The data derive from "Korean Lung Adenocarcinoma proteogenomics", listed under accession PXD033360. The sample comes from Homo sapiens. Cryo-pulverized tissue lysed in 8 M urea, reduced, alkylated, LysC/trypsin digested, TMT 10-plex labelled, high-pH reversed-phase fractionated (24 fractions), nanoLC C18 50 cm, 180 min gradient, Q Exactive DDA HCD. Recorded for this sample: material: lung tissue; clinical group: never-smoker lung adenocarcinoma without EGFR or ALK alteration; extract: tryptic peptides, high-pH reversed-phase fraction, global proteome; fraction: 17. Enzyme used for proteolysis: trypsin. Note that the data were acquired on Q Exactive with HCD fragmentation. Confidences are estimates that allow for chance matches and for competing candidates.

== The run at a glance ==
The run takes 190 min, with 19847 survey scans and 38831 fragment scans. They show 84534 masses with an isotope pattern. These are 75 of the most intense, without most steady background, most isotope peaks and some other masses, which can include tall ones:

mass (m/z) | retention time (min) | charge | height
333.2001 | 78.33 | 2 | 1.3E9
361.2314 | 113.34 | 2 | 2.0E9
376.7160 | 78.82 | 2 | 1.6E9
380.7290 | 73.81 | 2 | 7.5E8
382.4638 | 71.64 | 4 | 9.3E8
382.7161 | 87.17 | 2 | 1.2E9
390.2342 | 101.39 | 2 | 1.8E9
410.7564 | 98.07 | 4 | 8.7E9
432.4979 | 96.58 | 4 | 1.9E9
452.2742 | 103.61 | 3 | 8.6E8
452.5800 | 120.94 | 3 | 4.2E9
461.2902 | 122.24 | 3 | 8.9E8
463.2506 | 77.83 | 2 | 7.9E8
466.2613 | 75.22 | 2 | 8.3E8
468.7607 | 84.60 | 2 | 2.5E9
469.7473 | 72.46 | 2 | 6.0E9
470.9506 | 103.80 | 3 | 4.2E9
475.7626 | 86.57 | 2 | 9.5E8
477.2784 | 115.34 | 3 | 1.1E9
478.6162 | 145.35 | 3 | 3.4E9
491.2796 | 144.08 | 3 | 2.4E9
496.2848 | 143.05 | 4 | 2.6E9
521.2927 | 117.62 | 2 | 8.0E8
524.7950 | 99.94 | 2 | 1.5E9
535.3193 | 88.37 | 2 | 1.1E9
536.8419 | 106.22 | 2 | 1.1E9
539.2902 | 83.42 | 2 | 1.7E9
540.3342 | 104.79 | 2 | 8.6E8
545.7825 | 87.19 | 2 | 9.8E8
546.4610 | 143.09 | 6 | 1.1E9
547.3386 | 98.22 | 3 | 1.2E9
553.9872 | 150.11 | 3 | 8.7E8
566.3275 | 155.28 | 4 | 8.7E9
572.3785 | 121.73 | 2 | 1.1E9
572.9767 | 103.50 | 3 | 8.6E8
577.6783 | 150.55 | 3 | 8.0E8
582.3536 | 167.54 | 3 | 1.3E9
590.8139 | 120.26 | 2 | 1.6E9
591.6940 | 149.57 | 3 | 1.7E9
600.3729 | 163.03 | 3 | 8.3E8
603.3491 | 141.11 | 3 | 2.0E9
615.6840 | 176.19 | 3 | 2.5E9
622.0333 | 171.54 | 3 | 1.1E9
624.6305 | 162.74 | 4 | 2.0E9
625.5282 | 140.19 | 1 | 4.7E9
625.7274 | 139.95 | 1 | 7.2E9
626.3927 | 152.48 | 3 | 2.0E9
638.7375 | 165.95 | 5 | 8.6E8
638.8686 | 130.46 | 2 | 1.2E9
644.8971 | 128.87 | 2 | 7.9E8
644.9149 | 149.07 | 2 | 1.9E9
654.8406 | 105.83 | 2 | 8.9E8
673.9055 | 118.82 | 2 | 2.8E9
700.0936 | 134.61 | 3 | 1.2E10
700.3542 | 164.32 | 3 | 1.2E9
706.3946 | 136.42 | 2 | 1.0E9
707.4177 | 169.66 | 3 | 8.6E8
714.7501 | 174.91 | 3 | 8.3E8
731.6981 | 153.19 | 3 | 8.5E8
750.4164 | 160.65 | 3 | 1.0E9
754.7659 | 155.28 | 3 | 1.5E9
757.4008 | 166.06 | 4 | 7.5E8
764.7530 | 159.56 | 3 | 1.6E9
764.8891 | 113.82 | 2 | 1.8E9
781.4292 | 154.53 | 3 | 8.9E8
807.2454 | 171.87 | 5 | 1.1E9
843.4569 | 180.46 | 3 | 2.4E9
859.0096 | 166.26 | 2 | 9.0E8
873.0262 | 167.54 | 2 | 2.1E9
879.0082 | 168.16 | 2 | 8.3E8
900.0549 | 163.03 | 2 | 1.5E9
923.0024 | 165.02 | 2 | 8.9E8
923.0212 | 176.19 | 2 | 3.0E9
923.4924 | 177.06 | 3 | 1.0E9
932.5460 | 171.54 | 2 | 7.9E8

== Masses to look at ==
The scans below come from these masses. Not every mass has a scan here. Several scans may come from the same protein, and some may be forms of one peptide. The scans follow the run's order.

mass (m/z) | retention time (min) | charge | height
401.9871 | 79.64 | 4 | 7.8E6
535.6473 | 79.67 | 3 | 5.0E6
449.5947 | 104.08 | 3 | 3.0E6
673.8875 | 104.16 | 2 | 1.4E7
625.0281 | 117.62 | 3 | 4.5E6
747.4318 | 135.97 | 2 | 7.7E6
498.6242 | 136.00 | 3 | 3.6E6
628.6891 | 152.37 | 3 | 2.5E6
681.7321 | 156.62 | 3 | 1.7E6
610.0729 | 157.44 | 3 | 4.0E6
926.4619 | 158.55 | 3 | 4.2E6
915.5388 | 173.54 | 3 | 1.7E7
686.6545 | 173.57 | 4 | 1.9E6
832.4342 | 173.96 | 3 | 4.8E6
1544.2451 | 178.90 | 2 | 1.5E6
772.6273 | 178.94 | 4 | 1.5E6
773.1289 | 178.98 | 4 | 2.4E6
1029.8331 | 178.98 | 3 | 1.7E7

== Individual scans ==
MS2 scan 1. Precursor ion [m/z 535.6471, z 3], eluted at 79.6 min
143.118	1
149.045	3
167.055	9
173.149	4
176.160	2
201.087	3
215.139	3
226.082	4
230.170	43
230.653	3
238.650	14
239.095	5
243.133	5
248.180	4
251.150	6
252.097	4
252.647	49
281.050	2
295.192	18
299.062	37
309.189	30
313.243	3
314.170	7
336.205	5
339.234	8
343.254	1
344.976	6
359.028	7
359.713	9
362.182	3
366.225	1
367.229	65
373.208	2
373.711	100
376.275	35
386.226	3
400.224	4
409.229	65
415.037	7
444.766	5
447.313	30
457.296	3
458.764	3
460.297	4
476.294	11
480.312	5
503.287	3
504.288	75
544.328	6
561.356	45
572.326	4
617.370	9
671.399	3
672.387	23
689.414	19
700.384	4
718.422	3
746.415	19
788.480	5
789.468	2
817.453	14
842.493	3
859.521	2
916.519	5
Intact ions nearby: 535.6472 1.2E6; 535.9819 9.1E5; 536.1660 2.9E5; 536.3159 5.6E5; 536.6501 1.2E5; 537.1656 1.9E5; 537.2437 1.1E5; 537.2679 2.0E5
ID: (+229.16)-HHLEAVQNAK(+229.16) (confidence 0.99)
Ions assigned: internal EA at 201.087, internal LE-CO at 215.139, intact tag at 230.170, internal LE at 243.133, internal HL at 251.150, b2 2+ at 252.647, b3 2+ at 309.189, internal LEA at 314.170, a1 at 339.234, b1 at 367.229, b4 2+ at 373.711, y1 at 376.275, b5-H2O 2+ at 400.224, b5 2+ at 409.229, y2 at 447.313, b6 2+ at 458.764, a2 at 476.294, b2 at 504.288, y3-NH3 at 544.328, y3 at 561.356, b3 at 617.370, y4-H2O at 671.399, y4-NH3 at 672.387, y4 at 689.414, a4 at 718.422, b4 at 746.415, y5 at 788.480, b5 at 817.453, y6-NH3 at 842.493, y6 at 859.521, b6 at 916.519

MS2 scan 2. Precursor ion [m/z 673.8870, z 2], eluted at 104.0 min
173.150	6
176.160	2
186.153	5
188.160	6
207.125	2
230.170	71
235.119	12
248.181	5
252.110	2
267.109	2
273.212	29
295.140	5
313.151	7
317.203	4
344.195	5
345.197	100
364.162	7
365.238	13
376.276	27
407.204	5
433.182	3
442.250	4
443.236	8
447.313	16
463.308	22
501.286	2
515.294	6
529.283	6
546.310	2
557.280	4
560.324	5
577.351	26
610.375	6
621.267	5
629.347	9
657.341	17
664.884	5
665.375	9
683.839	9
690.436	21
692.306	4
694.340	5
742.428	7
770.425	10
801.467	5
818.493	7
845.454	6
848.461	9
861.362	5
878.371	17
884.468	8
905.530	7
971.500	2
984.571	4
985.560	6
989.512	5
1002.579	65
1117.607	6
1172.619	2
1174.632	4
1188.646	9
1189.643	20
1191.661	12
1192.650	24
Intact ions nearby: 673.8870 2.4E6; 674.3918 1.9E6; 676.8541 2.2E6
ID: (+229.16)-DPSQLNSK(+229.16) (confidence 0.99)
Ions assigned: intact tag at 230.170, internal PSQ-H2O at 295.140, internal PSQ at 313.151, a1 at 317.203, b1 at 345.197, y1 at 376.276, b2 at 442.250, y2 at 463.308, a3 at 501.286, b3 at 529.283, y3-NH3 at 560.324, y3 at 577.351, a4 at 629.347, b4 at 657.341, prec-H2O 2+ at 664.884, prec-NH3 2+ at 665.375, y4 at 690.436, a5 at 742.428, b5 at 770.425, y5-NH3 at 801.467, y5 at 818.493, b6 at 884.468, y6 at 905.530, b7 at 971.500, y7-H2O at 984.571, y7-NH3 at 985.560, y7 at 1002.579

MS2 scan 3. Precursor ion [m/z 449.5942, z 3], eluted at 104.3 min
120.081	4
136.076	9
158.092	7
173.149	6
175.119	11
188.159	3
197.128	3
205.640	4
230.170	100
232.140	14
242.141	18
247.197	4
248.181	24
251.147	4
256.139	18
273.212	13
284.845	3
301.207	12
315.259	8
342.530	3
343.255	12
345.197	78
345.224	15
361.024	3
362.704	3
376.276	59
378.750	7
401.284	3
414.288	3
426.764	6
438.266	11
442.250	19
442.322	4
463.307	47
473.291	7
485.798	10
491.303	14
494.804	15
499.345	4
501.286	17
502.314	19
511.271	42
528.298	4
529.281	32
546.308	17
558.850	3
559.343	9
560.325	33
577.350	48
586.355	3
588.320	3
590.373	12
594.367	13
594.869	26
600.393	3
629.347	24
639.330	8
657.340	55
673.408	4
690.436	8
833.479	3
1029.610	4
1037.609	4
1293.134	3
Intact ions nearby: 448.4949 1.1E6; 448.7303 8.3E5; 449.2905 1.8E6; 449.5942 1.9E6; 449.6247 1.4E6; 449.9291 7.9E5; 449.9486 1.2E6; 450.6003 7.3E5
Same neutral mass as scan 2, at another charge and at about the same time. Shared peaks include scan 2's b1, b2, b3, b4, y1, y2, y3 and y4.
ID: (+229.16)-DPSQLNSK(+229.16) (confidence 0.99)
Ions assigned: intact tag at 230.170, b1 at 345.197, y1 at 376.276, b2 at 442.250, y2 at 463.307, a3 at 501.286, b3-H2O at 511.271, b3 at 529.281, y3-H2O at 559.343, y3-NH3 at 560.325, y3 at 577.350, a4 at 629.347, b4-H2O at 639.330, b4 at 657.340, y4-NH3 at 673.408, y4 at 690.436

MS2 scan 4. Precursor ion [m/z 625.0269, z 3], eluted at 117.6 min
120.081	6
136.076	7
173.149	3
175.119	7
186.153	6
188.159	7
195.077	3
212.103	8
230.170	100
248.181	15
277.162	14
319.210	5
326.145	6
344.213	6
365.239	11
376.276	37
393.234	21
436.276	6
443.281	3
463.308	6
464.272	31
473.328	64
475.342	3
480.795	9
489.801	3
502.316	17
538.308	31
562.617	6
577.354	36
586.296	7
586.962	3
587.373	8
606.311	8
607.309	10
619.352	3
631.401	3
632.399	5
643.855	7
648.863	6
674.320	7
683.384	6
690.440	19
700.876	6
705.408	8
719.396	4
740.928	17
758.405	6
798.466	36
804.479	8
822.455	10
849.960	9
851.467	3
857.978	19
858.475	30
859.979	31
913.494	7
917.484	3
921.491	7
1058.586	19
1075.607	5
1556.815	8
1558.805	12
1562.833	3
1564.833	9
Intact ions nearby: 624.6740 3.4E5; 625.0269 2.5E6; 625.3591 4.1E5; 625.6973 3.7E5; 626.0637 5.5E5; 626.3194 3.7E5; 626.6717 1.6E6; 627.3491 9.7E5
ID: (+229.16)-YAILNRDPNNPK(+229.16) (confidence 0.99)
Ions assigned: Imm-Y at 136.076, internal PN at 212.103, intact tag at 230.170, internal PNN at 326.145, a1 at 365.239, y1 at 376.276, b1 at 393.234, a2 at 436.276, b2 at 464.272, y2 at 473.328, b6 2+ at 480.795, b7 2+ at 538.308, b3 at 577.354, y3 at 587.373, prec-NH3 3+ at 619.352, b9 2+ at 643.855, y9 2+ at 648.863, b4 at 690.440, b10 2+ at 700.876, y10 2+ at 705.408, y11 2+ at 740.928, y5 at 798.466, b5 at 804.479, y6 at 913.494, b7-NH3 at 1058.586, b7 at 1075.607

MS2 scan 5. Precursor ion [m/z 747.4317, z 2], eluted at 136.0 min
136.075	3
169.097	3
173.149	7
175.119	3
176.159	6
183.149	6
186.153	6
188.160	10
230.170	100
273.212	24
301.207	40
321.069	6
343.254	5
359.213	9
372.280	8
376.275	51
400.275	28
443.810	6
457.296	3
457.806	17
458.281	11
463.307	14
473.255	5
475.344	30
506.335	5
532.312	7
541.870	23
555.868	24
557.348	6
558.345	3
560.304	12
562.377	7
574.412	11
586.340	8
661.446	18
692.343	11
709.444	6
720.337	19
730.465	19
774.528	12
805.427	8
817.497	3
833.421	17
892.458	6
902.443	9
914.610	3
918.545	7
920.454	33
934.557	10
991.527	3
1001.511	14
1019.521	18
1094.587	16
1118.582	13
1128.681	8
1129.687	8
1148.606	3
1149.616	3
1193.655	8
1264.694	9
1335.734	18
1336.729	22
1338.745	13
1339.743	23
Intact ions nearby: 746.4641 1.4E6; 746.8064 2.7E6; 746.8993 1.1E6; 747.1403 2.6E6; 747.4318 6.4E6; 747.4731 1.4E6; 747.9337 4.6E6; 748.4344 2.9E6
ID: (+229.16)-AVC(+57.02)C(+57.02)LSVVK(+229.16) (confidence 0.99)
Ions assigned: intact tag at 230.170, a1 at 273.212, b1 at 301.207, internal C(+57.02)C(+57.02) at 321.069, a2 at 372.280, y1 at 376.275, b2 at 400.275, y2 at 475.344, a3 at 532.312, b3 at 560.304, y3 at 574.412, y4 at 661.446, a4 at 692.343, b4 at 720.337, y5 at 774.528, a5 at 805.427, b5 at 833.421, a6 at 892.458, b6-H2O at 902.443, b6 at 920.454, y6 at 934.557, a7 at 991.527, b7-H2O at 1001.511, b7 at 1019.521, y7 at 1094.587, b8 at 1118.582, y8 at 1193.655

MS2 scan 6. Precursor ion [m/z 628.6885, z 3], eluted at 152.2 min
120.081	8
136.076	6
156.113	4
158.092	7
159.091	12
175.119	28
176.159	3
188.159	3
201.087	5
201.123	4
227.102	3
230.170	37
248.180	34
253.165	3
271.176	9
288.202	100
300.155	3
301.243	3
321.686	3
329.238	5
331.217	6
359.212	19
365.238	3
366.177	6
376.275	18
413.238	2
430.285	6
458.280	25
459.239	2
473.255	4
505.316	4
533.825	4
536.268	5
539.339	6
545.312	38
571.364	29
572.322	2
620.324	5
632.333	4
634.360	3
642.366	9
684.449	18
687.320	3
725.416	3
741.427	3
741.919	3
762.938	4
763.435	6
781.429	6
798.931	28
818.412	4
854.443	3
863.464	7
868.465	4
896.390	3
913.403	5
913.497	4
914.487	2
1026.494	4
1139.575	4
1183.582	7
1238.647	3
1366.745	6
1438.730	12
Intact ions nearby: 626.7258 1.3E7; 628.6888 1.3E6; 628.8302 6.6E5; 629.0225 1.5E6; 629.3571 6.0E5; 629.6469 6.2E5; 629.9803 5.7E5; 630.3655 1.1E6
ID: (+229.16)-EVILPERWTQDLR (confidence 0.99)
Ions assigned: y1-NH3 at 158.092, Imm-W at 159.091, y1 at 175.119, internal PE at 227.102, intact tag at 230.170, y2-NH3 at 271.176, y2 at 288.202, a1 at 331.217, b1 at 359.212, a2 at 430.285, b2 at 458.280, b7 2+ at 533.825, b3 at 571.364, y5 at 632.333, b4 at 684.449, b11 2+ at 798.931, y6 at 818.412, y9-NH3 at 1183.582

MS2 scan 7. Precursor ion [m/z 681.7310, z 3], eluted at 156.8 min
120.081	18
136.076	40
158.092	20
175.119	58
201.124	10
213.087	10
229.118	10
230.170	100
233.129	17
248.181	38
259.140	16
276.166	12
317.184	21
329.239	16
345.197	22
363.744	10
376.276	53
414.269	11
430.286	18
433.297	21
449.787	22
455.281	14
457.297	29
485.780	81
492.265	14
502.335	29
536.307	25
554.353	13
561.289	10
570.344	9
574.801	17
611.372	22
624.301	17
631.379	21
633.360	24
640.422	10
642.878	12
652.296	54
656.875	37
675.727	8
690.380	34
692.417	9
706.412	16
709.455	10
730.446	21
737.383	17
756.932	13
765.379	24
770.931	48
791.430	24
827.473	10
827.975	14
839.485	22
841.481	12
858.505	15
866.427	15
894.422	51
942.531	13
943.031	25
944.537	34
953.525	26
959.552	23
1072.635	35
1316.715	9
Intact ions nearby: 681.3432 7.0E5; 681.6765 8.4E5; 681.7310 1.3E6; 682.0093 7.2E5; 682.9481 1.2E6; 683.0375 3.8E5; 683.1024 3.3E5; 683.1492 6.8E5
ID: (+229.16)-VQIREDLTQVELLTR isolated at M+1 (confidence 0.99)
Ions assigned: y1-NH3 at 158.092, y1 at 175.119, intact tag at 230.170, y2-NH3 at 259.140, y2 at 276.166, b1 at 329.239, b4 2+ at 363.744, b2 at 457.297, b6 2+ at 485.780, y4 at 502.335, y5 at 631.379, b9 2+ at 656.875, prec-NH3 3+ at 675.727, b10 2+ at 706.412, b4-NH3 at 709.455, y6 at 730.446, b11 2+ at 770.931, b12 2+ at 827.473, b12 2+ iso1 at 827.975, y7-NH3 at 841.481, y7 at 858.505, y8-NH3 at 942.531, b6-NH3 at 953.525, y8 at 959.552, y9 at 1072.635, y11 at 1316.715

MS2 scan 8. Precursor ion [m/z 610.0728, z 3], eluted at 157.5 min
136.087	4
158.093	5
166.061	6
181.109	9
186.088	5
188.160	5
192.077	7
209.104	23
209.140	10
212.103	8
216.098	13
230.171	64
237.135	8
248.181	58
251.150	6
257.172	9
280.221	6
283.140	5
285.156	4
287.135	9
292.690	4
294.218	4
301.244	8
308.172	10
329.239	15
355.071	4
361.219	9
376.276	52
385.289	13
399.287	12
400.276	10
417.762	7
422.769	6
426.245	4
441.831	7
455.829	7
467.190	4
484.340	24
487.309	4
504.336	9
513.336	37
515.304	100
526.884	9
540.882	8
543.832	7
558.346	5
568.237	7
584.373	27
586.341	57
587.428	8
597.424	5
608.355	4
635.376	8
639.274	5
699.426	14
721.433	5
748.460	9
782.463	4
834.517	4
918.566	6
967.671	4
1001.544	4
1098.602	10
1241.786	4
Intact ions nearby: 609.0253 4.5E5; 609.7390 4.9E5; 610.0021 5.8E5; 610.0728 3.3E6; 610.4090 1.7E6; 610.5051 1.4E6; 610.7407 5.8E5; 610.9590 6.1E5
ID: (+229.16)-K(+229.16)PIIGILMQK(+229.16) (confidence 0.99)
Ions assigned: intact tag at 230.171, b1 2+ at 294.218, y1 at 376.276, b3 2+ at 399.287, b4 2+ at 455.829, b5 2+ at 484.340, y2-NH3 at 487.309, y2 at 504.336, b6 2+ at 540.882, b1 at 587.428, b7 2+ at 597.424, y3 at 635.376, y4 at 748.460, y6 at 918.566, b5 at 967.671, y9 at 1241.786

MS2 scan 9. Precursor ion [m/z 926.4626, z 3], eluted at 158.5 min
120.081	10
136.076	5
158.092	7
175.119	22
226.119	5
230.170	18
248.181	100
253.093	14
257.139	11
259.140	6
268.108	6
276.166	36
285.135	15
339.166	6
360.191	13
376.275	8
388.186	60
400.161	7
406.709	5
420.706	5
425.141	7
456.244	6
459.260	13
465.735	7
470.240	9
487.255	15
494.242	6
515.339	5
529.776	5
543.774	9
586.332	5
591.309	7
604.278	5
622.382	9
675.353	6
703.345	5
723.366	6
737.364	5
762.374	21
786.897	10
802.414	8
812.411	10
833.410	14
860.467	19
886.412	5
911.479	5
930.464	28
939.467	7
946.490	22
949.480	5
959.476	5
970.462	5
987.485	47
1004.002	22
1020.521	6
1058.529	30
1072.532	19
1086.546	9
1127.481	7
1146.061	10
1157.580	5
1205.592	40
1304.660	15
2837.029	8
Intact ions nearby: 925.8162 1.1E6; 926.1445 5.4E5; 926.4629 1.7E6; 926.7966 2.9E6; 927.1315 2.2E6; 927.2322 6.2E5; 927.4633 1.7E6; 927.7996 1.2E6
ID: (+229.16)-Q(-17.03)YLVFHDGDSVVFAGPAGNSVETR (confidence 0.35); something else (confidence 0.65)
Ions assigned: Imm-F at 120.081, Imm-Y at 136.076, y1-NH3 at 158.092, y1 at 175.119, internal AGP at 226.119, intact tag at 230.170, internal HD at 253.093, internal FH-CO at 257.139, y2-NH3 at 259.140, y2 at 276.166, internal FH at 285.135, y3-NH3 at 388.186, internal FHD at 400.161, internal HDGD at 425.141, y9 2+ at 465.735, y4-NH3 at 487.255, y10 2+ at 494.242, y5 at 591.309, b11 2+ at 737.364, y7 at 762.374, b12 2+ at 786.897, y8 at 833.410, y9 at 930.464, y10-NH3 at 970.462, y10 at 987.485, y11 at 1058.529, y12 at 1205.592, y13 at 1304.660

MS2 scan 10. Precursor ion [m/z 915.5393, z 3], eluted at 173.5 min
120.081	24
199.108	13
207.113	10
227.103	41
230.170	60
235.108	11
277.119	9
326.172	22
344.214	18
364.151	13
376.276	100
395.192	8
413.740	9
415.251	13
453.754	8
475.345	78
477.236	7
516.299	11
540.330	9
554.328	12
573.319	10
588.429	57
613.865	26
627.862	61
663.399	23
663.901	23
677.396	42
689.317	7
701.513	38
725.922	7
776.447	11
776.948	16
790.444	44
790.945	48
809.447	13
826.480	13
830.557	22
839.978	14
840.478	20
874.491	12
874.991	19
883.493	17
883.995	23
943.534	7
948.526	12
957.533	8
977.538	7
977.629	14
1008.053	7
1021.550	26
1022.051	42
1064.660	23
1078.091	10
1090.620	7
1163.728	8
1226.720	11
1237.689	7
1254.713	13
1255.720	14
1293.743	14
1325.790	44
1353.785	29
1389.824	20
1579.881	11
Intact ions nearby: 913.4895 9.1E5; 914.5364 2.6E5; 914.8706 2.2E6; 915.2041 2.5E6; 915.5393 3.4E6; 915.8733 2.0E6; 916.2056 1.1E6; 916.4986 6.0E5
ID: (+229.16)-NATGPRPALFVPEVSFELLVK(+229.16) isolated at M+2 (confidence 0.99)
Ions assigned: Imm-F at 120.081, internal PE-CO at 199.108, internal SF-CO at 207.113, internal PE at 227.103, intact tag at 230.170, internal SF at 235.108, internal FE at 277.119, internal VPE at 326.172, b1 at 344.214, internal SFE at 364.151, y1 at 376.276, b6 2+ at 413.740, b2 at 415.251, b7-NH3 2+ at 453.754, y2 at 475.345, internal SFEL at 477.236, b3 at 516.299, b9 2+ at 554.328, b4 at 573.319, y3 at 588.429, b10 2+ at 627.862, b11 2+ at 677.396, internal PEVSFE at 689.317, y4 at 701.513, b12 2+ at 725.922, b13 2+ at 790.444, b13 2+ iso1 at 790.945, b6-NH3 at 809.447, b6 at 826.480, y5 at 830.557, b14 2+ at 839.978, b14 2+ iso1 at 840.478, b15-H2O 2+ at 874.491, b15-H2O 2+ iso1 at 874.991, b15 2+ at 883.493, b15 2+ iso1 at 883.995, b8-NH3 at 977.538, y6 at 977.629, b17 2+ at 1021.550, b17 2+ iso1 at 1022.051, y7 at 1064.660, b18 2+ at 1078.091, b9-NH3 at 1090.620, y8 at 1163.728, a10 at 1226.720, b10-NH3 at 1237.689, b10 at 1254.713, b10 iso1 at 1255.720, a11 at 1325.790, b11 at 1353.785, y10 at 1389.824, b13 at 1579.881

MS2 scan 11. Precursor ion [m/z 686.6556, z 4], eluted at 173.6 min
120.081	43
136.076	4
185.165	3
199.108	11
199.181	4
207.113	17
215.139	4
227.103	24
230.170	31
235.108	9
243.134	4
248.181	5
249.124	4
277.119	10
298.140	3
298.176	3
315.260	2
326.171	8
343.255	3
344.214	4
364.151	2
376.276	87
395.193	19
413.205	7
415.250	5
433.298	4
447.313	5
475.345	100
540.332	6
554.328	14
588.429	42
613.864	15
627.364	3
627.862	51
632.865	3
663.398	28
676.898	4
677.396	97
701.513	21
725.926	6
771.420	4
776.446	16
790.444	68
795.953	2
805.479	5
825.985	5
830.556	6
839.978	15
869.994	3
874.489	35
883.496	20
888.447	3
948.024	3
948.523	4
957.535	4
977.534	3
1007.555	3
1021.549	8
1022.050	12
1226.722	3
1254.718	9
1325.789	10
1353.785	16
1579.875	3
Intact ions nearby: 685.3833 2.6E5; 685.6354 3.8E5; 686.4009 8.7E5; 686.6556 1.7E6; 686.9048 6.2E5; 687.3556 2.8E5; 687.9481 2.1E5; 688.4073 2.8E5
ID: (+229.16)-NATGPRPALFVPEVSFELLVK(+229.16) isolated at M+1 (confidence 0.99)
Ions assigned: Imm-F at 120.081, internal PE-CO at 199.108, internal SF-CO at 207.113, internal EL-CO at 215.139, internal PE at 227.103, intact tag at 230.170, internal SF at 235.108, internal EL at 243.134, internal FE-CO at 249.124, internal FE at 277.119, internal VPE at 326.171, b1 at 344.214, internal SFE at 364.151, y1 at 376.276, internal PEVS at 413.205, b2 at 415.250, y2 at 475.345, b9 2+ at 554.328, y3 at 588.429, b10 2+ at 627.862, b11 2+ at 677.396, y4 at 701.513, b12 2+ at 725.926, b13 2+ at 790.444, y5 at 830.556, b14 2+ at 839.978, b15-H2O 2+ at 874.489, b15 2+ at 883.496, b16-H2O 2+ at 948.024, b16-NH3 2+ at 948.523, b8-NH3 at 977.534, b17 2+ at 1021.549, b17 2+ iso1 at 1022.050, a10 at 1226.722, b10 at 1254.718, a11 at 1325.789, b11 at 1353.785, b13 at 1579.875

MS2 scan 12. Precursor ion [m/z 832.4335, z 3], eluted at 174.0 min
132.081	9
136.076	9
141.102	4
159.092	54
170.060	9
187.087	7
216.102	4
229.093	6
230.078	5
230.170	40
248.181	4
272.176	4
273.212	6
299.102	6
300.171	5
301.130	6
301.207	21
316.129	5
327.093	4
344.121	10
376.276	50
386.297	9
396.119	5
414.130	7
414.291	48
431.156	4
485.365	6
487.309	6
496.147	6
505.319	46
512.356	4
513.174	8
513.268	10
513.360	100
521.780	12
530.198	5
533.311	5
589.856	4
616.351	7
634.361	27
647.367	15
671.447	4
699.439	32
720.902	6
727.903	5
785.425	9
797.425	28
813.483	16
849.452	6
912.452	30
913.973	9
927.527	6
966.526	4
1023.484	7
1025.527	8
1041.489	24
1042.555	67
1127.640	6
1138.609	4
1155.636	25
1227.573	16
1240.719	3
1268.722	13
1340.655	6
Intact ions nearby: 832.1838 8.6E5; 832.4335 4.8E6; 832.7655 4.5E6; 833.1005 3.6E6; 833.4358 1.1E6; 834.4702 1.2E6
ID: (+229.16)-AIVWNNDLLWEDYEEK(+229.16) (confidence 0.99)
Ions assigned: Imm-Y at 136.076, Imm-W at 159.092, internal NN at 229.093, internal ND at 230.078, intact tag at 230.170, internal LW-CO at 272.176, a1 at 273.212, internal LW at 300.171, internal WN at 301.130, b1 at 301.207, internal WE at 316.129, internal NND at 344.121, y1 at 376.276, a2 at 386.297, b2 at 414.291, internal WED at 431.156, a3 at 485.365, y2-H2O at 487.309, y2 at 505.319, b3 at 513.360, internal WNND at 530.198, y3-H2O at 616.351, y3 at 634.361, a4 at 671.447, b4 at 699.439, y4 at 797.425, b5 at 813.483, y5 at 912.452, b6 at 927.527, y6-H2O at 1023.484, b7-NH3 at 1025.527, y6 at 1041.489, b7 at 1042.555, a8 at 1127.640, b8-NH3 at 1138.609, b8 at 1155.636, y7 at 1227.573, a9 at 1240.719, b9 at 1268.722, y8 at 1340.655

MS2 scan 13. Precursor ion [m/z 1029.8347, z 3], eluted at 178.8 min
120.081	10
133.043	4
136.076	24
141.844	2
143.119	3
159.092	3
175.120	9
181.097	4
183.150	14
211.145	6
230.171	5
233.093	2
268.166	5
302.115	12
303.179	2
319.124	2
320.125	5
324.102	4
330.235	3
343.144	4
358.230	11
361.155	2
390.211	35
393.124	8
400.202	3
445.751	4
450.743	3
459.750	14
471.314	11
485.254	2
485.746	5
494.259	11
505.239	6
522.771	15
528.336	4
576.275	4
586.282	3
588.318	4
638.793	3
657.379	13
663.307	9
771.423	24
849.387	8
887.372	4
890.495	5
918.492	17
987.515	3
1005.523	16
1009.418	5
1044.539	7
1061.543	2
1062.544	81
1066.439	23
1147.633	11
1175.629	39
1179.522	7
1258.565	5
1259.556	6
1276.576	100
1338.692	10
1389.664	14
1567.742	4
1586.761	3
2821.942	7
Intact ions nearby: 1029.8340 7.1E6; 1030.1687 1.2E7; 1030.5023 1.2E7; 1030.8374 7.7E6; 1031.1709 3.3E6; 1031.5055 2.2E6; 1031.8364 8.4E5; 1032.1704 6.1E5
ID: (+229.16)-QLGENFSGIYC(+57.02)SLLPLGC(+57.02)WSADSQR (confidence 0.99)
Ions assigned: Imm-F at 120.081, Imm-C(cam) at 133.043, Imm-Y at 136.076, Imm-W at 159.092, y1 at 175.120, internal LP-CO at 183.150, internal LP at 211.145, intact tag at 230.171, internal PLG at 268.166, y2 at 303.179, internal YC(+57.02) at 324.102, a1 at 330.235, internal C(+57.02)SL-H2O at 343.144, b1 at 358.230, internal C(+57.02)SL at 361.155, y3 at 390.211, b2 at 471.314, y4 at 505.239, b3 at 528.336, y5 at 576.275, y11 2+ at 638.793, b4 at 657.379, y6 at 663.307, b5 at 771.423, y7 at 849.387, a6 at 890.495, b6 at 918.492, b7-H2O at 987.515, b7 at 1005.523, y8 at 1009.418, b8-H2O at 1044.539, b8 at 1062.544, y9 at 1066.439, a9 at 1147.633, b9 at 1175.629, y10 at 1179.522, y11-H2O at 1258.565, y11-NH3 at 1259.556, y11 at 1276.576, b10 at 1338.692, y12 at 1389.664, b12-H2O at 1567.742

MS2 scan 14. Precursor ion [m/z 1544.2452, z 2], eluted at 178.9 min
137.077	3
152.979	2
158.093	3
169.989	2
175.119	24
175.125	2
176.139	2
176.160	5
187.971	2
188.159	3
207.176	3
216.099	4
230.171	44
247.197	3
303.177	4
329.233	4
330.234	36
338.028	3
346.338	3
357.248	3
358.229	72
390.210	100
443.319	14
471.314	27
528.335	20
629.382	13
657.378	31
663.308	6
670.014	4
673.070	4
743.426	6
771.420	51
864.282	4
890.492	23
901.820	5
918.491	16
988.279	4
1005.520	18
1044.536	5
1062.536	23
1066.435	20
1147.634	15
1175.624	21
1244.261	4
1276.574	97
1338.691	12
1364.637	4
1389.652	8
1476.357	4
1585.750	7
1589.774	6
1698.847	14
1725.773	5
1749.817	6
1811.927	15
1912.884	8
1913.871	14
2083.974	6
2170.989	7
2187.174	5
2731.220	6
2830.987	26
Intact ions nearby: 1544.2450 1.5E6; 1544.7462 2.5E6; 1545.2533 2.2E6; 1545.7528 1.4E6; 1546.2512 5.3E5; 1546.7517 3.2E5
Same neutral mass as scan 13, at another charge and at about the same time. Recurring here: scan 13's b10, y1, y2, y3, y6, y9, y11 and y12.
ID: (+229.16)-QLGENFSGIYC(+57.02)SLLPLGC(+57.02)WSADSQR (confidence 0.99)
Ions assigned: y1-NH3 at 158.093, y1 at 175.119, internal SQ at 216.099, intact tag at 230.171, y2 at 303.177, a1 at 330.234, b1 at 358.229, y3 at 390.210, a2 at 443.319, b2 at 471.314, b3 at 528.335, a4 at 629.382, b4 at 657.378, y6 at 663.308, a5 at 743.426, b5 at 771.420, a6 at 890.492, b6 at 918.491, b7 at 1005.520, b8-H2O at 1044.536, b8 at 1062.536, y9 at 1066.435, a9 at 1147.634, b9 at 1175.624, y11 at 1276.574, b10 at 1338.691, y12 at 1389.652, b12 at 1585.750, y14 at 1589.774, b13 at 1698.847, y15 at 1749.817, b14 at 1811.927, y16 at 1912.884

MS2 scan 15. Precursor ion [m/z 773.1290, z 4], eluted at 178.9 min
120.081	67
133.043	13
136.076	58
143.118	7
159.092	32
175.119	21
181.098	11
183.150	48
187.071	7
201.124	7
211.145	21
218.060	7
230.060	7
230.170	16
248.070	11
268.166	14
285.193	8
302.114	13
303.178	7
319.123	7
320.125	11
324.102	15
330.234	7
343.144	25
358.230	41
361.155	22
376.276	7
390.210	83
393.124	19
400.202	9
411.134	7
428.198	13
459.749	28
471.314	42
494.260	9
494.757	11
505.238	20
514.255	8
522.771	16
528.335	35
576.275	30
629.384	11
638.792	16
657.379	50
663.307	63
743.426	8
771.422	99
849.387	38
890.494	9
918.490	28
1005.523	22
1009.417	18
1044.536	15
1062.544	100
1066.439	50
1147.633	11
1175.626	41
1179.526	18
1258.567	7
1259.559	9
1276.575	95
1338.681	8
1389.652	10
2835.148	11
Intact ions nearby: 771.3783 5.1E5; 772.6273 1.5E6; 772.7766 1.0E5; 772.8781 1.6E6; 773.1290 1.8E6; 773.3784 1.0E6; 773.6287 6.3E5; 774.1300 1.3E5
ID: (+229.16)-QLGENFSGIYC(+57.02)SLLPLGC(+57.02)WSADSQR isolated at M+2 (confidence 0.99)
Ions assigned: Imm-F at 120.081, Imm-C(cam) at 133.043, Imm-Y at 136.076, Imm-W at 159.092, y1 at 175.119, internal LP-CO at 183.150, internal GE at 187.071, internal SL at 201.124, internal LP at 211.145, internal GC(+57.02) at 218.060, internal C(+57.02)S-H2O at 230.060, intact tag at 230.170, internal C(+57.02)S at 248.070, internal PLG at 268.166, y2 at 303.178, internal YC(+57.02) at 324.102, a1 at 330.234, internal C(+57.02)SL-H2O at 343.144, b1 at 358.230, internal C(+57.02)SL at 361.155, y3 at 390.210, internal YC(+57.02)S-H2O at 393.124, internal YC(+57.02)S at 411.134, internal PLGC(+57.02) at 428.198, b2 at 471.314, y4 at 505.238, b3 at 528.335, y5 at 576.275, a4 at 629.384, y11 2+ at 638.792, b4 at 657.379, y6 at 663.307, a5 at 743.426, b5 at 771.422, y7 at 849.387, a6 at 890.494, b6 at 918.490, b7 at 1005.523, y8 at 1009.417, b8-H2O at 1044.536, b8 at 1062.544, y9 at 1066.439, a9 at 1147.633, b9 at 1175.626, y10 at 1179.526, y11-H2O at 1258.567, y11-NH3 at 1259.559, y11 at 1276.575, b10 at 1338.681, y12 at 1389.652

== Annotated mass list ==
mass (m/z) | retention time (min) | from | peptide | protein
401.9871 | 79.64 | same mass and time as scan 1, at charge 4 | (+229.16)-HHLEAVQNAK(+229.16) | BIN2
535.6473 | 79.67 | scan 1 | (+229.16)-HHLEAVQNAK(+229.16) | BIN2
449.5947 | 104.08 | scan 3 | (+229.16)-DPSQLNSK(+229.16) | THUMPD1
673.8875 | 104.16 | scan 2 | (+229.16)-DPSQLNSK(+229.16) | THUMPD1
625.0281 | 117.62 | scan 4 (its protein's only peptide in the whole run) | (+229.16)-YAILNRDPNNPK(+229.16) | PPIP5K2 (rests on one peptide)
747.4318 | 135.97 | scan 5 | (+229.16)-AVC(+57.02)C(+57.02)LSVVK(+229.16) | THUMPD1
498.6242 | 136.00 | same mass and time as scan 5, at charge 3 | (+229.16)-AVC(+57.02)C(+57.02)LSVVK(+229.16) | THUMPD1
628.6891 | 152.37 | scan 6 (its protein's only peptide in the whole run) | (+229.16)-EVILPERWTQDLR | GUSB (rests on one peptide)
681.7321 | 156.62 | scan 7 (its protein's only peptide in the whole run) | (+229.16)-VQIREDLTQVELLTR isolated at M+1 | CEP192 (rests on one peptide)
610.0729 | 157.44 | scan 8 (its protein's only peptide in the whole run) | (+229.16)-K(+229.16)PIIGILMQK(+229.16) | GGH (rests on one peptide)
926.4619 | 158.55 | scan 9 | (+229.16)-Q(-17.03)YLVFHDGDSVVFAGPAGNSVETR (only a guess) | APEH, if the peptide is right
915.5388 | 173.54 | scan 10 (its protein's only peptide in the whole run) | (+229.16)-NATGPRPALFVPEVSFELLVK(+229.16) isolated at M+2 | DNM1L (rests on one peptide)
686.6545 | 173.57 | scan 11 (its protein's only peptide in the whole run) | (+229.16)-NATGPRPALFVPEVSFELLVK(+229.16) isolated at M+1 | DNM1L (rests on one peptide)
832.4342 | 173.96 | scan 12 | (+229.16)-AIVWNNDLLWEDYEEK(+229.16) | BIN2
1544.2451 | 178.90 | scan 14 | (+229.16)-QLGENFSGIYC(+57.02)SLLPLGC(+57.02)WSADSQR | APEH
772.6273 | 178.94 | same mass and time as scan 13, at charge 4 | (+229.16)-QLGENFSGIYC(+57.02)SLLPLGC(+57.02)WSADSQR | APEH
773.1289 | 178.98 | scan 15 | (+229.16)-QLGENFSGIYC(+57.02)SLLPLGC(+57.02)WSADSQR isolated at M+2 | APEH
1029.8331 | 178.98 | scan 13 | (+229.16)-QLGENFSGIYC(+57.02)SLLPLGC(+57.02)WSADSQR | APEH

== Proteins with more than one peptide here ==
- Scans 1 and 12: 2 peptides of Bridging integrator 2 (BIN2, Q9UBW5). These scans cover residues 101-116 and 154-163 of its 565 residues.
- Scans 2, 3 and 5: 2 peptides of THUMP domain-containing protein 1 (THUMPD1, Q9NXG2). These scans cover residues 246-254 and 273-280 of its 353 residues.